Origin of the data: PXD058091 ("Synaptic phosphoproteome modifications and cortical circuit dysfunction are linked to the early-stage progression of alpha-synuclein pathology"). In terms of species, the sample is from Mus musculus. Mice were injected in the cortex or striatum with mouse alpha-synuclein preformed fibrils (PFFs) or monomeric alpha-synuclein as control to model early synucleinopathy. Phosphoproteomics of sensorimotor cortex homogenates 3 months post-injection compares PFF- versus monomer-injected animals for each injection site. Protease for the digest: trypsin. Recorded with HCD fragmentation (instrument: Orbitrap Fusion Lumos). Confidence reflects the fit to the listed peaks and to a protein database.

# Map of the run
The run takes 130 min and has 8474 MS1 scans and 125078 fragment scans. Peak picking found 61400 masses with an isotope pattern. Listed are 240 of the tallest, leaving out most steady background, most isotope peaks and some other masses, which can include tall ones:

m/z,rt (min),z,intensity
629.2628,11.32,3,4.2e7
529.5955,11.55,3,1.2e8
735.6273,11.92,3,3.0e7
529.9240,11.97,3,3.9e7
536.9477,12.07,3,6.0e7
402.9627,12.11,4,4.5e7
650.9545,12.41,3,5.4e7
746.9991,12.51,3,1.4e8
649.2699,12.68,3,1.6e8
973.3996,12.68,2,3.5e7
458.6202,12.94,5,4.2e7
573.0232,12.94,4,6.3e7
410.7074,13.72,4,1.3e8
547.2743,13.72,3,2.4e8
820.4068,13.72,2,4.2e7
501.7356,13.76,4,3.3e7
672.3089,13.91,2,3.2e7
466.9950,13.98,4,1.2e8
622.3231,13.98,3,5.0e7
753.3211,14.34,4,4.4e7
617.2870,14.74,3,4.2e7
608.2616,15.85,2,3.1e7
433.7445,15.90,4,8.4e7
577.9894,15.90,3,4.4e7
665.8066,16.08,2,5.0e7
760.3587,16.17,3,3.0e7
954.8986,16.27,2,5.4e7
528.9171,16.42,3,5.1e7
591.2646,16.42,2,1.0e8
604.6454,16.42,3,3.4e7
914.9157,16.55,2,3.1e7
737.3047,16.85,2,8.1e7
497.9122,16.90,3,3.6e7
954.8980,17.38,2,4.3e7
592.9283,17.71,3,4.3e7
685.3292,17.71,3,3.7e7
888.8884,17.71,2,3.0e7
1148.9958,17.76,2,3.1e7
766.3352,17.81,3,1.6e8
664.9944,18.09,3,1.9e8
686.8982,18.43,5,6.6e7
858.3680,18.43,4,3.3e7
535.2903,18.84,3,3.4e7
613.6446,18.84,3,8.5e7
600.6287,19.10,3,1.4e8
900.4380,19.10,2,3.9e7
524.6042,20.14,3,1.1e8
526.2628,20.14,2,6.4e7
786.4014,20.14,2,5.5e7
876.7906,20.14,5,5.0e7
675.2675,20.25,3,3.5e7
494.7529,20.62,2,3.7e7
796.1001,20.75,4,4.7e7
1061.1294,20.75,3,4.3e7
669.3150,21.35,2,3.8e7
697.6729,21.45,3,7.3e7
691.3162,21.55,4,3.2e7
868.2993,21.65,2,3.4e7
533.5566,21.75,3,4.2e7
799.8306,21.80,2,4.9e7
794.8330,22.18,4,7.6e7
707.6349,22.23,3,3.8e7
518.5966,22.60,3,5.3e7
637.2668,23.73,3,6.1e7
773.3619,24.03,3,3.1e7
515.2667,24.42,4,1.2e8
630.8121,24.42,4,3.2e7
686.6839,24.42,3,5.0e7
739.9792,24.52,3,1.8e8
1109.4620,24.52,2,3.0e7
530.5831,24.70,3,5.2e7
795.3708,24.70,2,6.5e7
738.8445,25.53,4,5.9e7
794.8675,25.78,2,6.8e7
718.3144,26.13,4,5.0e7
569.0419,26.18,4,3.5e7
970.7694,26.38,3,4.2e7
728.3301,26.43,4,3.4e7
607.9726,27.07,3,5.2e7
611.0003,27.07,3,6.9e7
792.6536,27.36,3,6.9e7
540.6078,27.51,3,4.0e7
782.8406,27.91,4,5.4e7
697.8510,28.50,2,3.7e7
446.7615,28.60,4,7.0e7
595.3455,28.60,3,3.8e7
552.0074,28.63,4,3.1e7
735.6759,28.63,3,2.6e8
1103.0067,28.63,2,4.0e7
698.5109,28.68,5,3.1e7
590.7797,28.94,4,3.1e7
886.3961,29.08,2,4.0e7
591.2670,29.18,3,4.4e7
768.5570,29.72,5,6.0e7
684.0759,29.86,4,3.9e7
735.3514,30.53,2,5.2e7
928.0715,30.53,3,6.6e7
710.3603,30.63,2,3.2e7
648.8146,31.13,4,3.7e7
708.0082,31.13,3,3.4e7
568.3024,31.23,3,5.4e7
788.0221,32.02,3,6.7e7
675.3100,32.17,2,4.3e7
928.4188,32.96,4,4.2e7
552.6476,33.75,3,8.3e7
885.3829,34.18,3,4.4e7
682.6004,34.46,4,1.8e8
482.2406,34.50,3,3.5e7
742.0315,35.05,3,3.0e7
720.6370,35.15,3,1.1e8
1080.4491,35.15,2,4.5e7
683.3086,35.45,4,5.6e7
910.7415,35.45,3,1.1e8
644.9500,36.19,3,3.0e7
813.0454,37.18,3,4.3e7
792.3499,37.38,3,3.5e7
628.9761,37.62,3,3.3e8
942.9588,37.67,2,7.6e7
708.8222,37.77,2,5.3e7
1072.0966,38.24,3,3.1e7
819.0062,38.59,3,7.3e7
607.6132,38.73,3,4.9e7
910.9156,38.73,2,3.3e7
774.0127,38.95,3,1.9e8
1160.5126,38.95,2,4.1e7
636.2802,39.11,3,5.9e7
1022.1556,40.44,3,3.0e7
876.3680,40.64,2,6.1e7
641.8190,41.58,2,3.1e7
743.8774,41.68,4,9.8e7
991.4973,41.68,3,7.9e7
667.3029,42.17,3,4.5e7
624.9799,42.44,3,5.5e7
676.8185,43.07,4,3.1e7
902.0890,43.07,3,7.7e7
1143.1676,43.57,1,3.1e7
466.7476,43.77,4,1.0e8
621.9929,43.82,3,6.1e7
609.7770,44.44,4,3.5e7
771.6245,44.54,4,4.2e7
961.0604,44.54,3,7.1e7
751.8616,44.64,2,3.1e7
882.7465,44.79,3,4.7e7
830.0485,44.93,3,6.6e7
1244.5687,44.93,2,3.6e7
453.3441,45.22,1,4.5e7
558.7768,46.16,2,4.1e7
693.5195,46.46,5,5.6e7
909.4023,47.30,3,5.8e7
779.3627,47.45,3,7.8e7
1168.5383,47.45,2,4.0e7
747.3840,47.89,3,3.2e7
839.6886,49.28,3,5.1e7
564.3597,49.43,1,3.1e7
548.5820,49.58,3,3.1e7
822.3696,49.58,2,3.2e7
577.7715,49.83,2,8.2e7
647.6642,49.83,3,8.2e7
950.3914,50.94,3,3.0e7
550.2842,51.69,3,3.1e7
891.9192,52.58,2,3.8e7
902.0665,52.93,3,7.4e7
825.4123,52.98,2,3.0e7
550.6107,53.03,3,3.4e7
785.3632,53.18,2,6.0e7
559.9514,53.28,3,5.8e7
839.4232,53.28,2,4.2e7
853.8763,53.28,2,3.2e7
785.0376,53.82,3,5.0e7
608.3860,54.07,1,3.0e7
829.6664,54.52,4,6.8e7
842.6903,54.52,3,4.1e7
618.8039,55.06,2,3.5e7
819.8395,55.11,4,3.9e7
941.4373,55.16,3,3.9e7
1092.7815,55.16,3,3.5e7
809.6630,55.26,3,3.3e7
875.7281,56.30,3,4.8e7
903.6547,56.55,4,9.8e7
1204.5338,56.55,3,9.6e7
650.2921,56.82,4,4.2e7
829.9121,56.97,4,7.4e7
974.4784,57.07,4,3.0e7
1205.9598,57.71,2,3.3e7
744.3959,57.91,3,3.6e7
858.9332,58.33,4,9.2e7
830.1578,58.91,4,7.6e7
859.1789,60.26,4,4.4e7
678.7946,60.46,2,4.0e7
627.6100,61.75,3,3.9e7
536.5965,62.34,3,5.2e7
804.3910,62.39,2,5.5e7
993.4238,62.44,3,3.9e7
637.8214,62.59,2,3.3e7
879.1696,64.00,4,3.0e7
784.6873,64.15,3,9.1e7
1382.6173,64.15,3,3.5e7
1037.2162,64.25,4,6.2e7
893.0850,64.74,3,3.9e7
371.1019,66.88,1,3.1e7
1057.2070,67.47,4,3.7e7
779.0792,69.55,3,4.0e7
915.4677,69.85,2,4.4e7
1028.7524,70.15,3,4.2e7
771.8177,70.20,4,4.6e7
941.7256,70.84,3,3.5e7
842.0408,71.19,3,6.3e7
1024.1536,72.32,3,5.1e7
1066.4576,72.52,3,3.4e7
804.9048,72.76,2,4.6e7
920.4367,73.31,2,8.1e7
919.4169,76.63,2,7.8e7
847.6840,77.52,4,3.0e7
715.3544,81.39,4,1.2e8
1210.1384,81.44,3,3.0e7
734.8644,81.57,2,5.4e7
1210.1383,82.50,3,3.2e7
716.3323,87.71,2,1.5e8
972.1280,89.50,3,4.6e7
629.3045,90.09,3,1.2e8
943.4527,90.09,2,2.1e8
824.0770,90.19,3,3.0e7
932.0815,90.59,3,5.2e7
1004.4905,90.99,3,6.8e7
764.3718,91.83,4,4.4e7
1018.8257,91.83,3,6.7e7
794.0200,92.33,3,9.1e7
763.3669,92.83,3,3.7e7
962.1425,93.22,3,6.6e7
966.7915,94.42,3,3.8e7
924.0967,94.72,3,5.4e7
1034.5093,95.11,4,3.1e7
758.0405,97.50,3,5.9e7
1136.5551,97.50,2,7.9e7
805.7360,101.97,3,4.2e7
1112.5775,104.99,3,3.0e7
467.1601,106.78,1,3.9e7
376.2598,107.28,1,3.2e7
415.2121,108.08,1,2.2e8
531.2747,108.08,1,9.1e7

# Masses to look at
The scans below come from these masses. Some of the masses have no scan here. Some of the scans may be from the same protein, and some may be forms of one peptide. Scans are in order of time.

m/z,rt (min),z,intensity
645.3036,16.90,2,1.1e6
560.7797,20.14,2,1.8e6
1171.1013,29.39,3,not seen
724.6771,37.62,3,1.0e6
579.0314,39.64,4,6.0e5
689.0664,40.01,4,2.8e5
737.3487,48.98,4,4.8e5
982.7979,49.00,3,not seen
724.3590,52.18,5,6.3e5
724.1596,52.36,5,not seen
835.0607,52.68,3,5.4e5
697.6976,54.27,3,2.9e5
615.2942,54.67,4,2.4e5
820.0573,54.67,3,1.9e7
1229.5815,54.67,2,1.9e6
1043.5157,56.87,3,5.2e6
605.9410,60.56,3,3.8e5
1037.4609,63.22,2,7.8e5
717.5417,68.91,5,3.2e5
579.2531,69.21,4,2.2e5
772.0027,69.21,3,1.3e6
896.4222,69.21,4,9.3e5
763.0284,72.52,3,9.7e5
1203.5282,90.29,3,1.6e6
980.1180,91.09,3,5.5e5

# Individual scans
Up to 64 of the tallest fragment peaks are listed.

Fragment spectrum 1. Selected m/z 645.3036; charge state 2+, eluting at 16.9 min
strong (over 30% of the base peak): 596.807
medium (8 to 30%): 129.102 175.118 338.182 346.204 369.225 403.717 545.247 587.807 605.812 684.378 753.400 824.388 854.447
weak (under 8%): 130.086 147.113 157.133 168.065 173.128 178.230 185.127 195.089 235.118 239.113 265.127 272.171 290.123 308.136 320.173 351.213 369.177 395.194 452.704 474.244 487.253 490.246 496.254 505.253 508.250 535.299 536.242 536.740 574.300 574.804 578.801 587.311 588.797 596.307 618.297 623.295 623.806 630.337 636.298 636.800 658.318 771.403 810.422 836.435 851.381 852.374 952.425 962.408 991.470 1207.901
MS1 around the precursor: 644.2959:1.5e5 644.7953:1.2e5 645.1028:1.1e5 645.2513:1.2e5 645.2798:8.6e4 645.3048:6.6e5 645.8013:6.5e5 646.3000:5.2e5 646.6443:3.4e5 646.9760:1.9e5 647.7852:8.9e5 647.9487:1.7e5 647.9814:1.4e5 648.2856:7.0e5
Fragment matches: 684.378 [y8], 545.247 [y11^2], 338.182 [b3], 175.118 [y1], 854.447 [y10-H3PO4], 753.400 [y9-H3PO4], 173.128 [a2], 536.740 [y11-H2O^2 13C], 536.242 [y11-H2O^2], 636.800 [precursor-H2O^2 13C], 496.254 [y11-H3PO4^2], 952.425 [y10], 636.298 [precursor-H2O^2], 508.250 [b5-H3PO4], 320.173 [b3-H2O], 851.381 [y9]
Candidate sequences: {"TVHTS(+79.97)PGGGLGAR": 0.85, "TVHT(+79.97)SPGGGLGAR": 0.05}
Protein: Phospholipid phosphatase-related protein type 4 (Plppr4, Q7TME0)

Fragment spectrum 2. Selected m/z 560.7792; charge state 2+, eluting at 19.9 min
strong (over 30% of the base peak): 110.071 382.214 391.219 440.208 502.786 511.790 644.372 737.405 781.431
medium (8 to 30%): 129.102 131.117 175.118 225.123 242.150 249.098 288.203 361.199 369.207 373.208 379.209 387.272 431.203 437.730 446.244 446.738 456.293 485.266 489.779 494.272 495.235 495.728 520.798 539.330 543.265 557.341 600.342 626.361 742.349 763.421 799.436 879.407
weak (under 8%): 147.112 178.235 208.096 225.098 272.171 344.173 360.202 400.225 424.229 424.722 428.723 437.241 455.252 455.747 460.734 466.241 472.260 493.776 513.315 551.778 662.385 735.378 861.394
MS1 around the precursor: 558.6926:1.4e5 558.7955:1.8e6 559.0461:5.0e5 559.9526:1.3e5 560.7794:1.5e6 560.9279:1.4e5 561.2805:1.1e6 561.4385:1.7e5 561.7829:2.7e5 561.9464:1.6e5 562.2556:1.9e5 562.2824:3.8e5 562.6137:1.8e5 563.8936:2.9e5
Fragment matches: 391.219 [y7-H3PO4^2], 781.431 [y7-H3PO4], 511.790 [precursor-H3PO4^2], 644.372 [y6-H3PO4], 440.208 [y7^2], 110.071 [Imm-H], 175.118 [y1], 242.150 [b2], 379.209 [b3], 879.407 [y7], 742.349 [y6], 225.123 [b2-NH3], 557.341 [y5-H3PO4], 431.203 [y7-H2O^2], 361.199 [b3-H2O], 495.728 [y8-NH3^2], 387.272 [y3], 495.235 [y8-H2O^2], 288.203 [y2], 456.293 [y4-H3PO4], 225.098 [int HS], 466.241 [b4], 551.778 [precursor-H2O^2], 455.252 [y8-H3PO4^2], 861.394 [y7-H2O], 735.378 [b7-H3PO4]
Candidate sequences: {"LQHSTS(+79.97)VLR": 0.90, "LQHST(+79.97)SVLR": 0.10}
Protein: IQ motif and SEC7 domain-containing protein 1 (Iqsec1, Q8R0S2)

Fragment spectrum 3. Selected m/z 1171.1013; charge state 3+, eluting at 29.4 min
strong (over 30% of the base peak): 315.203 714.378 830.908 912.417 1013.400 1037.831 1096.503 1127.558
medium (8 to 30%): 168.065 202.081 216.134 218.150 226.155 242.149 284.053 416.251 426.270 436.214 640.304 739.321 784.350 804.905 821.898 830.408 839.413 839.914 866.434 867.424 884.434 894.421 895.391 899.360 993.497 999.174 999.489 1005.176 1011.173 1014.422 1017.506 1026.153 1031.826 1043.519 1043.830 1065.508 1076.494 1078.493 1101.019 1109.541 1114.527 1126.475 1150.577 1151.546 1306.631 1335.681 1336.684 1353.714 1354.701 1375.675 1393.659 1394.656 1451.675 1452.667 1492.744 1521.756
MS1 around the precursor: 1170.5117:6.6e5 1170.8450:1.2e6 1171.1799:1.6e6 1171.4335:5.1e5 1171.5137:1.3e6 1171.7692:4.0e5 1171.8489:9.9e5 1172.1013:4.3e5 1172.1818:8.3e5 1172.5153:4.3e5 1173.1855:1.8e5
Fragment matches: 1013.400 [y9], 899.360 [y8], 436.214 [y4], 1126.475 [y10], 739.321 [y7]
Candidate sequences: {"S(+79.97)ESDYSDGDNDSINSTSNSNDTINC(+57.02)SSESSSR": 0.25, "SESDY(+79.97)SDGDNDSINSTSNSNDTINC(+57.02)SSESSSR": 0.10, "SES(+79.97)DYSDGDNDSINSTSNSNDTINC(+57.02)SSESSSR": 0.10, "SESDYS(+79.97)DGDNDSINSTSNSNDTINC(+57.02)SSESSSR": 0.05}
Protein: IQ motif and SEC7 domain-containing protein 1 (Iqsec1, Q8R0S2), if the peptide is right

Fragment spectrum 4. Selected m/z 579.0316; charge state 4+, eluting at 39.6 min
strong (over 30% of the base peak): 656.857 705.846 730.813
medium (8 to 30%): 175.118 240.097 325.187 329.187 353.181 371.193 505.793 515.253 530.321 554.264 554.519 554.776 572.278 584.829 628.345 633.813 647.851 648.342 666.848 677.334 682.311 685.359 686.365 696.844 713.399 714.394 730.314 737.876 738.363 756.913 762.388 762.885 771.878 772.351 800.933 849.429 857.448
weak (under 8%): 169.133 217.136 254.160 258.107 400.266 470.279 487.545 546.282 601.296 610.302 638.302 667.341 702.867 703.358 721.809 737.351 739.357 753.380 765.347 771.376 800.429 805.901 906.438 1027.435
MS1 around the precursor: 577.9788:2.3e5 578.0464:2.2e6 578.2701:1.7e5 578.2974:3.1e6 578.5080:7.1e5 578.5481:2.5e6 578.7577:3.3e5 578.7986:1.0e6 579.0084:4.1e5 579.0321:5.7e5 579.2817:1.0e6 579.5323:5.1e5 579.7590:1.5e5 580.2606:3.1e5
Fragment matches: 656.857 [y13-H3PO4^2], 705.846 [y13^2], 713.399 [y14-H3PO4^2], 353.181 [b3-H2O], 240.097 [b2-H2O], 628.345 [y12-H3PO4^2], 584.829 [y11-H3PO4^2], 175.118 [y1], 633.813 [y11^2], 762.885 [y14^2 13C], 762.388 [y14^2], 756.913 [y15-H3PO4^2], 677.334 [y12^2], 857.448 [y17-H3PO4^2], 849.429 [y16^2], 371.193 [b3], 505.793 [y9-H3PO4^2], 800.933 [y16-H3PO4^2 13C], 696.844 [y13-H2O^2], 554.776 [y9^2], 800.429 [y16-H3PO4^2], 258.107 [b2], 470.279 [y8-H3PO4^2], 805.901 [y15^2], 753.380 [y14-H2O^2], 906.438 [y17^2], 400.266 [y3]
Candidate sequences: {"EQLMNSSLGSGTASLRS(+79.97)NPKR": 0.50, "EQLMNSSLGSGTAS(+79.97)LRSNPKR": 0.45}
Protein: Disks large homolog 4 (Dlg4, Q62108)

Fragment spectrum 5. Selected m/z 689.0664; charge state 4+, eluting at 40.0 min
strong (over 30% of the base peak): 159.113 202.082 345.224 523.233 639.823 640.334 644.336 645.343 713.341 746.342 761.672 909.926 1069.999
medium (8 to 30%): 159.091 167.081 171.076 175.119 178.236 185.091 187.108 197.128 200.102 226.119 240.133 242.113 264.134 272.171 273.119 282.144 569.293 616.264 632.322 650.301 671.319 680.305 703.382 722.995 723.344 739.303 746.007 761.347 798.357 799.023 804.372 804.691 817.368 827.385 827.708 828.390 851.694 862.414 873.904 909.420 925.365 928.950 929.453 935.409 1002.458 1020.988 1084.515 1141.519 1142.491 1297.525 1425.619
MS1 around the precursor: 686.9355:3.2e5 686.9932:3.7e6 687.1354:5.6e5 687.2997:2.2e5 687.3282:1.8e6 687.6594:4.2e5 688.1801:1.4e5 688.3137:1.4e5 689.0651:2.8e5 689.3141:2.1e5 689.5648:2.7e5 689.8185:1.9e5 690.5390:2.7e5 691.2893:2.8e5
Fragment matches: 202.082 [b3], 909.926 [y16^2 13C], 523.233 [y4], 817.368 [y14^2], 273.119 [b4], 909.420 [y16^2], 873.904 [y15^2], 159.091 [Imm-W], 1002.458 [y17^2], 1141.519 [y19^2], 925.365 [y8], 175.119 [y1], 200.102 [int GAA], 1297.525 [y11], 761.347 [y19^3], 1425.619 [y12], 827.708 [y21^3], 722.995 [y18^3], 739.303 [y6]
Candidate sequences: {"SGGAAQDYWALAHKEDKADTDTSC(+57.02)R": 0.90}
Protein: IQ motif and SEC7 domain-containing protein 1 (Iqsec1, Q8R0S2)

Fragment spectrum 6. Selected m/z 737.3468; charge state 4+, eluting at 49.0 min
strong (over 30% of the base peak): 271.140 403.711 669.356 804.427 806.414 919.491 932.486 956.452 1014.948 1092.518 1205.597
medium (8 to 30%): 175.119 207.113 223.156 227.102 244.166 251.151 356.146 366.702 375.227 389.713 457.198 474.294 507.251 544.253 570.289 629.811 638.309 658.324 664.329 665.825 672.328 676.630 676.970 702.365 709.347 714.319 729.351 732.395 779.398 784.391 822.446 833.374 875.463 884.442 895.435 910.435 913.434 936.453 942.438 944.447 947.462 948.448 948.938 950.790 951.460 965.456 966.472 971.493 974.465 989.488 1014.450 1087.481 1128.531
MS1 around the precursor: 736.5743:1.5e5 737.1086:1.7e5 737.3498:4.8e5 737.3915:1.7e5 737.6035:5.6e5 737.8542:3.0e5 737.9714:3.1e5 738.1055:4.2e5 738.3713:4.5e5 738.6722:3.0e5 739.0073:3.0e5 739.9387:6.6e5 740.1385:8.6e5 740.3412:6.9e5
Fragment matches: 403.711 [b8^2], 806.414 [b8], 669.356 [b7], 1014.948 [y18^2 13C], 919.491 [b9], 676.970 [y18^3 13C], 732.395 [y7], 1014.450 [y18^2], 965.456 [b18-NH3^2], 1087.481 [y10], 570.289 [b6], 175.119 [y1], 356.146 [int PEE], 676.630 [y18^3], 989.488 [y10-H3PO4], 457.198 [b5], 507.251 [y5], 714.319 [y19^3], 366.702 [y7^2]
Candidate sequences: {"PGSSQLVHIPEETQENISTS(+79.97)PKSSSAR": 0.50, "PGSSQLVHIPEETQENIS(+79.97)TSPKSSSAR": 0.30, "PGSSQLVHIPEETQENIST(+79.97)SPKSSSAR": 0.10}
Protein: Phospholipid phosphatase-related protein type 4 (Plppr4, Q7TME0)

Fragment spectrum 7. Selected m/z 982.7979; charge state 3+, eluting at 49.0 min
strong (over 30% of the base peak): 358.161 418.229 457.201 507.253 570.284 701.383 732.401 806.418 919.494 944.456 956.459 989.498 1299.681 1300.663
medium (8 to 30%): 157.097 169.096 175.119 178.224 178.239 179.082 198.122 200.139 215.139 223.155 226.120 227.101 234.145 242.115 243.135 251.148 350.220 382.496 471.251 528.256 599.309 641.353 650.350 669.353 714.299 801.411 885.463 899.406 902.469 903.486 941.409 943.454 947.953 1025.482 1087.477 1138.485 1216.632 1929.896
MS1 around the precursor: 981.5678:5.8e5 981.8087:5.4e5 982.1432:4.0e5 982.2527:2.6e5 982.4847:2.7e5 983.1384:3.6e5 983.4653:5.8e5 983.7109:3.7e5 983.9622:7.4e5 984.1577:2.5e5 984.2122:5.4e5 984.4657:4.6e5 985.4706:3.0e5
Fragment matches: 732.401 [y7], 806.418 [b8], 919.494 [b9], 507.253 [y5], 570.284 [b6], 989.498 [y10-H3PO4], 457.201 [b5], 350.220 [int LVH], 1087.477 [y10], 669.353 [b7], 223.155 [int HI-CO], 1216.632 [y12-H3PO4], 902.469 [b9-NH3], 175.119 [y1], 1929.896 [b18-NH3], 899.406 [y8], 801.411 [y8-H3PO4], 242.115 [b3], 251.148 [int HI], 227.101 [int PE]
Candidate sequences: {"PGSSQLVHIPEETQENISTS(+79.97)PKSSSAR": 0.90}
Protein: Phospholipid phosphatase-related protein type 4 (Plppr4, Q7TME0)

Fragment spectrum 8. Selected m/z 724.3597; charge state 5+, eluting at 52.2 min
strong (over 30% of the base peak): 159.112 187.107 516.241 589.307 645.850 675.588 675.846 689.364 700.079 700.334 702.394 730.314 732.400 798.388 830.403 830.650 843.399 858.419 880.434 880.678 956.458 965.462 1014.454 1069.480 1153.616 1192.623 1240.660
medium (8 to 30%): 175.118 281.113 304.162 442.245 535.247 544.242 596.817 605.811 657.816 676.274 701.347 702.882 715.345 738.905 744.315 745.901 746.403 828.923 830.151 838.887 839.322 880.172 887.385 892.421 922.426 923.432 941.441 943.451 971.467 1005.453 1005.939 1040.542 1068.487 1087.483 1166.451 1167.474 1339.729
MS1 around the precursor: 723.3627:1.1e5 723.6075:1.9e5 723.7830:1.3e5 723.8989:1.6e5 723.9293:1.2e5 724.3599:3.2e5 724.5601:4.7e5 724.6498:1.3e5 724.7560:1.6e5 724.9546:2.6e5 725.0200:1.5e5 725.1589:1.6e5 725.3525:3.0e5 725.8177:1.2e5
Fragment matches: 1014.454 [y18^2], 965.462 [y18-H3PO4^2], 1240.660 [b12], 732.400 [y7], 159.112 [a2], 1069.480 [y10-H2O], 187.107 [b2], 1087.483 [y10], 1005.939 [y18-NH3^2], 535.247 [y10-H2O^2], 1339.729 [b13], 175.118 [y1], 738.905 [b14^2], 1005.453 [y18-H2O^2], 544.242 [y10^2], 657.816 [y12^2]
Candidate sequences: {"VSIQSRPGSSQLVHIPEETQENISTS(+79.97)PKSSSAR isolated at M+1": 0.65, "VSIQSRPGSSQLVHIPEETQENIS(+79.97)TSPKSSSAR isolated at M+1": 0.15, "VSIQSRPGSSQLVHIPEETQENIST(+79.97)SPKSSSAR isolated at M+1": 0.05}
Protein: Phospholipid phosphatase-related protein type 4 (Plppr4, Q7TME0)

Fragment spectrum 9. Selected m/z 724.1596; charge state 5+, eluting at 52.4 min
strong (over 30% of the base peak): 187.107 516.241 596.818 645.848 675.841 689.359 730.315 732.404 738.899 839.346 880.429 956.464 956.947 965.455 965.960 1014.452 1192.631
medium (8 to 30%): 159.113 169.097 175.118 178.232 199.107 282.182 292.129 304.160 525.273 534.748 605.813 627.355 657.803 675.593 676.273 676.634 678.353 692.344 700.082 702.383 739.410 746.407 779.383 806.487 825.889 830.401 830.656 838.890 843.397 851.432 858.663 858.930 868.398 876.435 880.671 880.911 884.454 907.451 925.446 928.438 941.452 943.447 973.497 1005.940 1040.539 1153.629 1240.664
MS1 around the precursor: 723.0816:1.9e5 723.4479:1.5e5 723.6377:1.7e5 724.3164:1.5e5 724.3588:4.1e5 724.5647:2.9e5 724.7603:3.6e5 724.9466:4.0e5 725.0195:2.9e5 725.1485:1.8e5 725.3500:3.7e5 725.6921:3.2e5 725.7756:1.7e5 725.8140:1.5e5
Fragment matches: 1014.452 [y18^2], 965.960 [y18-H3PO4^2 13C], 187.107 [b2], 738.899 [b14^2], 732.404 [y7], 965.455 [y18-H3PO4^2], 1240.664 [b12], 169.097 [b2-H2O], 175.118 [y1], 1005.940 [y18-NH3^2], 676.634 [y18^3], 159.113 [a2], 282.182 [b3-H2O], 657.803 [y12^2]
Candidate sequences: {"VSIQSRPGSSQLVHIPEETQENISTS(+79.97)PKSSSAR": 0.40, "VSIQSRPGSSQLVHIPEETQENIS(+79.97)TSPKSSSAR": 0.15, "VSIQSRPGSSQLVHIPEETQENIST(+79.97)SPKSSSAR": 0.05}
Protein: Phospholipid phosphatase-related protein type 4 (Plppr4, Q7TME0), if the peptide is right

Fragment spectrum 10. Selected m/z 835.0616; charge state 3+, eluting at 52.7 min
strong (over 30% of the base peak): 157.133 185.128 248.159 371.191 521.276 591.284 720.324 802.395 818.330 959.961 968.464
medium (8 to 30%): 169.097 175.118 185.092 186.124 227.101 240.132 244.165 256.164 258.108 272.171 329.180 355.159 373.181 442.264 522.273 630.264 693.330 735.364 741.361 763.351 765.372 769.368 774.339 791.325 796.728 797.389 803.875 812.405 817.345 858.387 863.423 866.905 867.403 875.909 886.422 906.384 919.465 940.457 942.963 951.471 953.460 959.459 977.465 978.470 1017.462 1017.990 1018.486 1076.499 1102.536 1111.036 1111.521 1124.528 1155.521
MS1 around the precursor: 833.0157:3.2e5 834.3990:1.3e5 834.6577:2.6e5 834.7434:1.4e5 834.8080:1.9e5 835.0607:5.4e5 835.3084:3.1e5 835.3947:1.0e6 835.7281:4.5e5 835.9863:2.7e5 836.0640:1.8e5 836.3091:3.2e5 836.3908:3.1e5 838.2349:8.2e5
Fragment matches: 802.395 [precursor-H3PO4^3], 185.128 [b2], 371.191 [b4], 968.464 [y18-H3PO4^2], 157.133 [a2], 248.159 [y2], 521.276 [y4], 959.459 [y9-H2O], 258.108 [int AAD], 875.909 [y16-H3PO4^2], 1018.486 [y19-H3PO4^2 13C], 769.368 [y13^2], 1111.036 [y21-H3PO4^2], 1017.462 [y18^2], 256.164 [b3], 1017.990 [y19-H3PO4^2], 978.470 [y9 13C], 942.963 [b19-H3PO4^2], 803.875 [y14-H3PO4^2], 977.465 [y9], 1124.528 [y10], 863.423 [y8], 693.330 [y6]
Candidate sequences: {"LAADVGKGSS(+79.97)QREFNGLGDC(+57.02)LTK": 0.75, "LAADVGKGS(+79.97)SQREFNGLGDC(+57.02)LTK": 0.20}
Protein: ADP/ATP translocase 1 (Slc25a4, P48962)

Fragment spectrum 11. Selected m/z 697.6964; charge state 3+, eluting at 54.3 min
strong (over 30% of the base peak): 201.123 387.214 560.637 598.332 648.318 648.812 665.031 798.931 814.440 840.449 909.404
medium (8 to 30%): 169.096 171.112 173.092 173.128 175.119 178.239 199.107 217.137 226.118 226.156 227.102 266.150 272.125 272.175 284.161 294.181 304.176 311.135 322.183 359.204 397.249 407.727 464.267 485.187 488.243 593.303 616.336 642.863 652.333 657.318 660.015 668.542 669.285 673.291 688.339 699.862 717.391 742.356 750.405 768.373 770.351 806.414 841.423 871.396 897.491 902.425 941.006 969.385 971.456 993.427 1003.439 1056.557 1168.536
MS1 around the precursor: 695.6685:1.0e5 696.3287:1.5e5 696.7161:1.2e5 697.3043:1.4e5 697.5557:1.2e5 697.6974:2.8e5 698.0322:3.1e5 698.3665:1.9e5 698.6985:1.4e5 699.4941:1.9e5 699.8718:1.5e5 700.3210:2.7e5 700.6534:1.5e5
Fragment matches: 814.440 [y7], 798.931 [y14^2], 598.332 [y5-H2O], 201.123 [b2], 840.449 [y15-H3PO4^2], 665.031 [precursor-H3PO4^3], 359.204 [y3], 1056.557 [y9], 407.727 [y7^2], 464.267 [y8^2], 173.128 [a2], 616.336 [y5], 750.405 [y13^2], 717.391 [y6], 488.243 [y4], 397.249 [b4-H3PO4], 175.119 [y1]
Candidate sequences: {"LSLT(+79.97)PTDVKELPTKEPSR": 0.99}
Protein: Ataxin-2-like protein (Atxn2l, Q7TQH0)

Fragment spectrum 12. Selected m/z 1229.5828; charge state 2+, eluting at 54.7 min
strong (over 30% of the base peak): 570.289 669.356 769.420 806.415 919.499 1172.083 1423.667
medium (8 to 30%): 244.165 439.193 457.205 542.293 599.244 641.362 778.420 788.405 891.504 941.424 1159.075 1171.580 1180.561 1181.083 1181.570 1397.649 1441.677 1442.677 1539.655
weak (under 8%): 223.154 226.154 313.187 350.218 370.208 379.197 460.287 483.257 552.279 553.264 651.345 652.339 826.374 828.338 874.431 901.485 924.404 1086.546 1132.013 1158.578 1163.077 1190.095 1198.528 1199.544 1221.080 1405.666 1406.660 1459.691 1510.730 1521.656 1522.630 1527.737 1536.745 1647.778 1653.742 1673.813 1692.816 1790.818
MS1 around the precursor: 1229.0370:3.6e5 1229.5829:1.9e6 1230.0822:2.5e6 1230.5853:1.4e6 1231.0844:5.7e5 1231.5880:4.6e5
Relative to scan 7, the neutral mass is about 488.22 Da lighter. Recurring here: that scan's b5, b6, b7, b8 and b9. Shifted by that mass: that scan's y10 to 599.244 (y5 here).
Fragment matches: 806.415 [b8], 919.499 [b9], 570.289 [b6], 669.356 [b7], 1539.655 [y13], 244.165 [y2], 778.420 [a8], 891.504 [a9], 457.205 [b5], 542.293 [a6], 1442.677 [y13-H3PO4 13C], 599.244 [y5], 1441.677 [y13-H3PO4], 788.405 [b8-H2O], 641.362 [a7], 439.193 [b5-H2O], 651.345 [b7-H2O], 313.187 [y3-H3PO4], 552.279 [b6-H2O], 553.264 [b6-NH3], 226.154 [y2-H2O], 901.485 [b9-H2O], 826.374 [y7], 350.218 [int LVH], 1521.656 [y13-H2O], 1086.546 [y10-H3PO4], 1522.630 [y13-NH3]
Candidate sequences: {"PGSSQLVHIPEETQENISTS(+79.97)PK": 0.85}
Protein: Phospholipid phosphatase-related protein type 4 (Plppr4, Q7TME0)

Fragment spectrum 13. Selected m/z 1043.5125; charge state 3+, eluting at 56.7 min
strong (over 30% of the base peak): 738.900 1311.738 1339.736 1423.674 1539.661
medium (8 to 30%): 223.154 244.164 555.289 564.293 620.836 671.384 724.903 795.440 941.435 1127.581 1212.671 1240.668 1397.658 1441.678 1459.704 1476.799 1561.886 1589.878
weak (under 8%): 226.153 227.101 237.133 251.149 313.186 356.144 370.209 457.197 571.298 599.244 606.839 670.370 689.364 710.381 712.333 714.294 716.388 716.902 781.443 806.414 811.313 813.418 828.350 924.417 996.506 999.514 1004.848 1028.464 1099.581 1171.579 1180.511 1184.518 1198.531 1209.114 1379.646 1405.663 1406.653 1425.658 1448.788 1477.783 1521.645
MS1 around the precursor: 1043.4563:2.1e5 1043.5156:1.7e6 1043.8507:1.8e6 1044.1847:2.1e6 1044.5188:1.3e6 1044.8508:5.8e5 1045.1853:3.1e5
Relative to scan 12, this peptide measures about 670.36 Da heavier. Shared peaks include scan 12's y2, y5 and y13. Moved by the same mass: scan 12's b5 to 1127.581 (b11 here), b6 to 1240.668 (b12 here), b7 to 1339.736 (b13 here), b8 to 1476.799 (b14 here), b9 to 1589.878 (b15 here).
Fragment matches: 1339.736 [b13], 738.900 [b14^2], 1311.738 [a13], 1539.661 [y13], 1240.668 [b12], 620.836 [b12^2], 564.293 [b11^2], 795.440 [b15^2], 1127.581 [b11], 244.164 [y2], 1441.678 [y13-H3PO4], 1212.671 [a12], 223.154 [int HI-CO], 1561.886 [a15], 671.384 [b6], 1476.799 [b14], 1589.878 [b15], 555.289 [b11-H2O^2], 251.149 [int HI], 599.244 [y5], 1406.653 [y25-NH3^2], 670.370 [b13^2], 356.144 [int PEE], 712.333 [y6], 1184.518 [y10], 237.133 [int VH], 227.101 [int PE], 1099.581 [a11], 1521.645 [y13-H2O], 457.197 [int PEET], 714.294 [int PEETQE], 999.514 [b10], 313.186 [y3-H3PO4], 1448.788 [a14], 1209.114 [b22^2], 226.153 [y2-H2O]
Candidate sequences: {"VSIQSRPGSSQLVHIPEETQENISTS(+79.97)PK": 0.80}
Protein: Phospholipid phosphatase-related protein type 4 (Plppr4, Q7TME0), if the peptide is right

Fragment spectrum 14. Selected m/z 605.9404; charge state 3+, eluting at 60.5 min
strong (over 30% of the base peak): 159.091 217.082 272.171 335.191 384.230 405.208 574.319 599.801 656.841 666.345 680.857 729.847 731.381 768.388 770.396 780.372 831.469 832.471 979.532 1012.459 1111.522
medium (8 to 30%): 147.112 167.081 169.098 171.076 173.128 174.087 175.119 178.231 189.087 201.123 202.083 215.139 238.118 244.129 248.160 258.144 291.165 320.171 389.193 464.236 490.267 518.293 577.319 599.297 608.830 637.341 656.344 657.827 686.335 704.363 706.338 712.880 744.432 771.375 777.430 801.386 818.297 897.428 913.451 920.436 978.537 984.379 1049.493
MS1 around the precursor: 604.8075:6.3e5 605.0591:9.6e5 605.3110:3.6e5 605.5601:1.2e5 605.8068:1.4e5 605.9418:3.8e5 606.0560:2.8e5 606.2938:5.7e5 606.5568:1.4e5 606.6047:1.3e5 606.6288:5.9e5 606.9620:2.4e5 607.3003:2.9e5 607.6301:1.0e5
Fragment matches: 831.469 [y7], 159.091 [Imm-W], 978.537 [y8], 174.087 [a2], 147.112 [y1], 202.083 [b2], 744.432 [y6]
Candidate sequences: {"NSWDS(+79.97)PAFSNDVIRK": 0.85}
Protein: IQ motif and SEC7 domain-containing protein 1 (Iqsec1, Q8R0S2)

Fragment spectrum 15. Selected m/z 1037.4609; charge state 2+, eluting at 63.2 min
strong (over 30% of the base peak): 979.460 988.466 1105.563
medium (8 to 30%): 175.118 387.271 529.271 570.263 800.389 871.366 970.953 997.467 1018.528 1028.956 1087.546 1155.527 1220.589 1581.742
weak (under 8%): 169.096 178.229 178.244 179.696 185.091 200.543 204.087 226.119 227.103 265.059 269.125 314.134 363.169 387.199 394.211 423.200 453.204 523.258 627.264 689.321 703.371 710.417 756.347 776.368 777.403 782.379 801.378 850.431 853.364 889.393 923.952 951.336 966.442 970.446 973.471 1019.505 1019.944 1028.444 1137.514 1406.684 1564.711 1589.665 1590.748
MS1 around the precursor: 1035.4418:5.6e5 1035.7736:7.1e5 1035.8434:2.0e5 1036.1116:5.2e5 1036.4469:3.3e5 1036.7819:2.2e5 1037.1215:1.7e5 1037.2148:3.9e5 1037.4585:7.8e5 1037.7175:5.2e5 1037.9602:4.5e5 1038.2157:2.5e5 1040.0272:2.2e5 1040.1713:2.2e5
Fragment matches: 988.466 [precursor-H3PO4^2], 1105.563 [y10], 871.366 [b7-H3PO4], 175.118 [y1], 1018.528 [y9], 387.271 [y3], 1220.589 [y11], 1087.546 [y10-H2O], 570.263 [b5-H3PO4], 1028.444 [precursor-H2O^2], 1406.684 [y12], 923.952 [y16-H3PO4^2], 1589.665 [b14-H3PO4], 951.336 [b7-H2O], 387.199 [b3], 850.431 [y7], 703.371 [y6], 169.096 [int PA], 756.347 [b6-H3PO4], 185.091 [int SP]
Candidate sequences: {"ETRNS(+79.97)WDSPAFSNDVIR": 0.95}
Protein: IQ motif and SEC7 domain-containing protein 1 (Iqsec1, Q8R0S2)

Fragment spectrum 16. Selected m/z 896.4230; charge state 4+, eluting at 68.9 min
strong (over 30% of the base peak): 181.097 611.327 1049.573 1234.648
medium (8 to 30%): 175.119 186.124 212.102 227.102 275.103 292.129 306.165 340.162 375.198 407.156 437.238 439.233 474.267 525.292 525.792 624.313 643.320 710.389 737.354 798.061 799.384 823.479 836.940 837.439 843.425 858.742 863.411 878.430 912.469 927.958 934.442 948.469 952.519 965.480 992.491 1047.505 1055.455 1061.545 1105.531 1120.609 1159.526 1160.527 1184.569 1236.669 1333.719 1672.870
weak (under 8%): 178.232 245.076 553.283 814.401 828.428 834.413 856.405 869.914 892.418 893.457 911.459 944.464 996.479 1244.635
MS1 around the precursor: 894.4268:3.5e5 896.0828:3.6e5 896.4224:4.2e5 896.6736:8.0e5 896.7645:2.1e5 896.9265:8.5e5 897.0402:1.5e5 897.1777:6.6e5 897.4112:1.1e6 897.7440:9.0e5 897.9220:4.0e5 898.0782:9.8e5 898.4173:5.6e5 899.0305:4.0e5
Fragment matches: 1049.573 [y9], 1234.648 [y11], 611.327 [y5], 292.129 [b2], 1120.609 [y10], 474.267 [y4], 340.162 [int PNQ], 837.439 [y15^2 13C], 175.119 [y1], 710.389 [y6], 1333.719 [y12], 836.940 [y15^2], 306.165 [y5^2], 375.198 [y3], 823.479 [y7], 1672.870 [y15], 525.292 [y9^2], 407.156 [b3], 952.519 [y8], 227.102 [int PE], 437.238 [int PPLE], 275.103 [b2-NH3], 212.102 [int PN], 624.313 [int PNQVNA], 944.464 [y25^3], 828.428 [y15-NH3^2], 245.076 [int DE]
Candidate sequences: {"YQDEDTPPLEHS(+79.97)PAHLPNQVNAPELVHVAER": 0.55, "YQDEDT(+79.97)PPLEHSPAHLPNQVNAPELVHVAER": 0.45}
Protein: a variant or close relative of Disks large homolog 4 (Dlg4, Q62108)

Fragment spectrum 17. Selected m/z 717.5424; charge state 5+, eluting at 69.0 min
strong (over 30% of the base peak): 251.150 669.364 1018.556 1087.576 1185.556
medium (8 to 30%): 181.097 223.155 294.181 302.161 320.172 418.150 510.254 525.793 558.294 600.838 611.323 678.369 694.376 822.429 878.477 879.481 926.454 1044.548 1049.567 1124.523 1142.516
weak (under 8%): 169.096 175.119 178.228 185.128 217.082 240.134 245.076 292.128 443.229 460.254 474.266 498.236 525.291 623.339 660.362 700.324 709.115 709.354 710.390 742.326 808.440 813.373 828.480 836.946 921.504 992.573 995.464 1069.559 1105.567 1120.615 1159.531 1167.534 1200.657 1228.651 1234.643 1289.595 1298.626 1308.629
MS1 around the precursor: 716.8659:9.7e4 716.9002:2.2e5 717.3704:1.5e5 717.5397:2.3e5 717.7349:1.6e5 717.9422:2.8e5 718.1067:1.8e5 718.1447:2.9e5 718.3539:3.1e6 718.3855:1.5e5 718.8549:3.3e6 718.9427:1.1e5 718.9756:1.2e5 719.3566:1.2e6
Fragment matches: 1049.567 [y9], 558.294 [y15^3], 525.793 [y9^2 13C], 611.323 [y5], 525.291 [y9^2], 836.946 [y15^2], 1120.615 [y10], 292.128 [b2], 175.119 [y1], 1234.643 [y11], 474.266 [y4], 710.390 [y6]
Candidate sequences: {"YQDEDTPPLEHS(+79.97)PAHLPNQVNAPELVHVAER isolated at M+1": 0.45, "YQDEDT(+79.97)PPLEHSPAHLPNQVNAPELVHVAER isolated at M+1": 0.45}
Protein: a variant or close relative of Disks large homolog 4 (Dlg4, Q62108)

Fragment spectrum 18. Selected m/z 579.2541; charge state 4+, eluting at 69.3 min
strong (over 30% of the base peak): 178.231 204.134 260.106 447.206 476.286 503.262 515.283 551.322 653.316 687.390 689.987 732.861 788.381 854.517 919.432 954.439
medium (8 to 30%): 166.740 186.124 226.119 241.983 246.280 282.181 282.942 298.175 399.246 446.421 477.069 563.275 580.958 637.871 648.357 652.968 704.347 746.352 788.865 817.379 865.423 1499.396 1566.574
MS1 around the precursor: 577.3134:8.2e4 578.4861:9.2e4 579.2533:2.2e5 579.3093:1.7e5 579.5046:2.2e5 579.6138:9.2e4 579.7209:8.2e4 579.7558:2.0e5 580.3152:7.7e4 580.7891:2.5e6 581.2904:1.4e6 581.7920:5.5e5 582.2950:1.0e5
Fragment matches: 204.134 [y2], 732.861 [y13^2], 260.106 [b2], 954.439 [y8], 788.381 [y14-H2O^2], 704.347 [y12^2], 788.865 [y14-NH3^2], 817.379 [y7], 186.124 [y2-H2O]
Candidate sequences: {"MQFS(+79.97)FEGPEKVHSSYFEGK": 0.90}
Protein: IQ motif and SEC7 domain-containing protein 1 (Iqsec1, Q8R0S2)

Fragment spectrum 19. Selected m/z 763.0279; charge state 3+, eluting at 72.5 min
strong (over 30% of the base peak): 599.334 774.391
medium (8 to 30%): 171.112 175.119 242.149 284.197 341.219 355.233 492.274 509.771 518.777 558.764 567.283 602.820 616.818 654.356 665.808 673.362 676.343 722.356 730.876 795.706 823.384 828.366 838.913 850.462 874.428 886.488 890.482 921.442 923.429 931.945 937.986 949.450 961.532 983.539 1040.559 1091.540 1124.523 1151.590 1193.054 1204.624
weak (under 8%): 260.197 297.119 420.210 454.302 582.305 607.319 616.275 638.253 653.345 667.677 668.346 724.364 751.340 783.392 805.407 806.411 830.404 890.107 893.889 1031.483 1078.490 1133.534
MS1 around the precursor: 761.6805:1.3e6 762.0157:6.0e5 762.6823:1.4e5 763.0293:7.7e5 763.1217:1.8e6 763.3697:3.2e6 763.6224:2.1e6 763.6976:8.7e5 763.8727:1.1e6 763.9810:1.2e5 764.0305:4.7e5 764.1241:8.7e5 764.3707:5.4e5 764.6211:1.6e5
Fragment matches: 1040.559 [y10], 983.539 [y9], 937.986 [y17^2], 492.274 [y9^2], 886.488 [y8], 1151.590 [y11-NH3], 260.197 [y2], 653.345 [y12^2]
Candidate sequences: {"GSTS(+79.97)PDLLMHQGPPDTAEIIK": 0.70, "GS(+79.97)TSPDLLMHQGPPDTAEIIK": 0.10, "GST(+79.97)SPDLLMHQGPPDTAEIIK": 0.05}
Protein: Alpha-ketoglutarate dehydrogenase component 4 (Kgd4, Q9CQX8)

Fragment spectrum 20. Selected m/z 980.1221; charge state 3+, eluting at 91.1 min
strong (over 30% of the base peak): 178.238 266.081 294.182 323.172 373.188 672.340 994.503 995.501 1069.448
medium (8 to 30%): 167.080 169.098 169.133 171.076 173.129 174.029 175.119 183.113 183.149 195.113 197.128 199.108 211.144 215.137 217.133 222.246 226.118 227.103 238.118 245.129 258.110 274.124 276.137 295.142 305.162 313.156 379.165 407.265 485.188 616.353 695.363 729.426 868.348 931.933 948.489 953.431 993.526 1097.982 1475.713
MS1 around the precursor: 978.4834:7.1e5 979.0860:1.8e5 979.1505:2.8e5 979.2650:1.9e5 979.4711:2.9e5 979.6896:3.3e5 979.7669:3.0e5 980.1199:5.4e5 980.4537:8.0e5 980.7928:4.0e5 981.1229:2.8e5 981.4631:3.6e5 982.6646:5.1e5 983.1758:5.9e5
Fragment matches: 672.340 [y6], 323.172 [int QPP], 995.501 [y9 13C], 994.503 [y9], 266.081 [y2], 373.188 [int FQP], 294.182 [int PPV], 407.265 [int PPVL], 379.165 [y3]
Candidate sequences: {"RS(+79.97)SAGSLESNVEFQPFQPPQPPVLC(+57.02)S": 0.30, "RSSAGS(+79.97)LESNVEFQPFQPPQPPVLC(+57.02)S": 0.25, "RSS(+79.97)AGSLESNVEFQPFQPPQPPVLC(+57.02)S": 0.25, "RSSAGSLES(+79.97)NVEFQPFQPPQPPVLC(+57.02)S": 0.10}
Protein: IQ motif and SEC7 domain-containing protein 1 (Iqsec1, Q8R0S2)

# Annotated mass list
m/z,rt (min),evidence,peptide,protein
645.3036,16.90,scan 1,TVHTS(+79.97)PGGGLGAR (site uncertain),Plppr4
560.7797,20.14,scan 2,LQHSTS(+79.97)VLR (site uncertain),Iqsec1
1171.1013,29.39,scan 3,S(+79.97)ESDYSDGDNDSINSTSNSNDTINC(+57.02)SSESSSR (only a guess),"Iqsec1, if the peptide is right"
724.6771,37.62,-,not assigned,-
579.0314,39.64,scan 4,EQLMNSSLGSGTASLRS(+79.97)NPKR (site uncertain),Dlg4
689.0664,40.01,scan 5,SGGAAQDYWALAHKEDKADTDTSC(+57.02)R,Iqsec1
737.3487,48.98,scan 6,PGSSQLVHIPEETQENISTS(+79.97)PKSSSAR (site uncertain),Plppr4
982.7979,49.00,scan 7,PGSSQLVHIPEETQENISTS(+79.97)PKSSSAR,Plppr4
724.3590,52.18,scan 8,VSIQSRPGSSQLVHIPEETQENISTS(+79.97)PKSSSAR isolated at M+1 (site uncertain),Plppr4
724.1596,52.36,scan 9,VSIQSRPGSSQLVHIPEETQENISTS(+79.97)PKSSSAR (only a guess),"Plppr4, if the peptide is right"
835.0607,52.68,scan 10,LAADVGKGSS(+79.97)QREFNGLGDC(+57.02)LTK (site uncertain),Slc25a4
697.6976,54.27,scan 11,LSLT(+79.97)PTDVKELPTKEPSR,Atxn2l
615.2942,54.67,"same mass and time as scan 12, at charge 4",PGSSQLVHIPEETQENISTS(+79.97)PK,Plppr4
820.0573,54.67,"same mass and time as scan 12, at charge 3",PGSSQLVHIPEETQENISTS(+79.97)PK,Plppr4
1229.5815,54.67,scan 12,PGSSQLVHIPEETQENISTS(+79.97)PK,Plppr4
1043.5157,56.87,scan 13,VSIQSRPGSSQLVHIPEETQENISTS(+79.97)PK (uncertain),"Plppr4, if the peptide is right"
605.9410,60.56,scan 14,NSWDS(+79.97)PAFSNDVIRK,Iqsec1
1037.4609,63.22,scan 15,ETRNS(+79.97)WDSPAFSNDVIR,Iqsec1
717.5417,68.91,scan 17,YQDEDTPPLEHS(+79.97)PAHLPNQVNAPELVHVAER isolated at M+1 (site uncertain),a variant or close relative of Dlg4
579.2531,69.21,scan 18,MQFS(+79.97)FEGPEKVHSSYFEGK,Iqsec1
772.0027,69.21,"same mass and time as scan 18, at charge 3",MQFS(+79.97)FEGPEKVHSSYFEGK,Iqsec1
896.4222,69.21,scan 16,YQDEDTPPLEHS(+79.97)PAHLPNQVNAPELVHVAER (site uncertain),a variant or close relative of Dlg4
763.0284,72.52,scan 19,GSTS(+79.97)PDLLMHQGPPDTAEIIK (site uncertain),Kgd4
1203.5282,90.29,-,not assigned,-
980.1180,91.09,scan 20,RS(+79.97)SAGSLESNVEFQPFQPPQPPVLC(+57.02)S (site uncertain),Iqsec1

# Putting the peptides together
- Scans 1, 6, 7, 8 and 12: 4 peptides of Phospholipid phosphatase-related protein type 4 (Plppr4, Q7TME0). These scans cover residues 33-45 and 524-556 of its 766 residues. Scans 9 and 13 may belong here too.
- Scans 2, 5, 14, 15, 18 and 20: 6 peptides of IQ motif and SEC7 domain-containing protein 1 (Iqsec1, Q8R0S2). These scans cover residues 83-91, 176-194, 334-358, 506-523 and 936-961 of its 961 residues. Scan 3 may belong here too.
- Scans 4, 16 and 17: 2 peptides of Disks large homolog 4 (Dlg4, Q62108) or of its close relatives.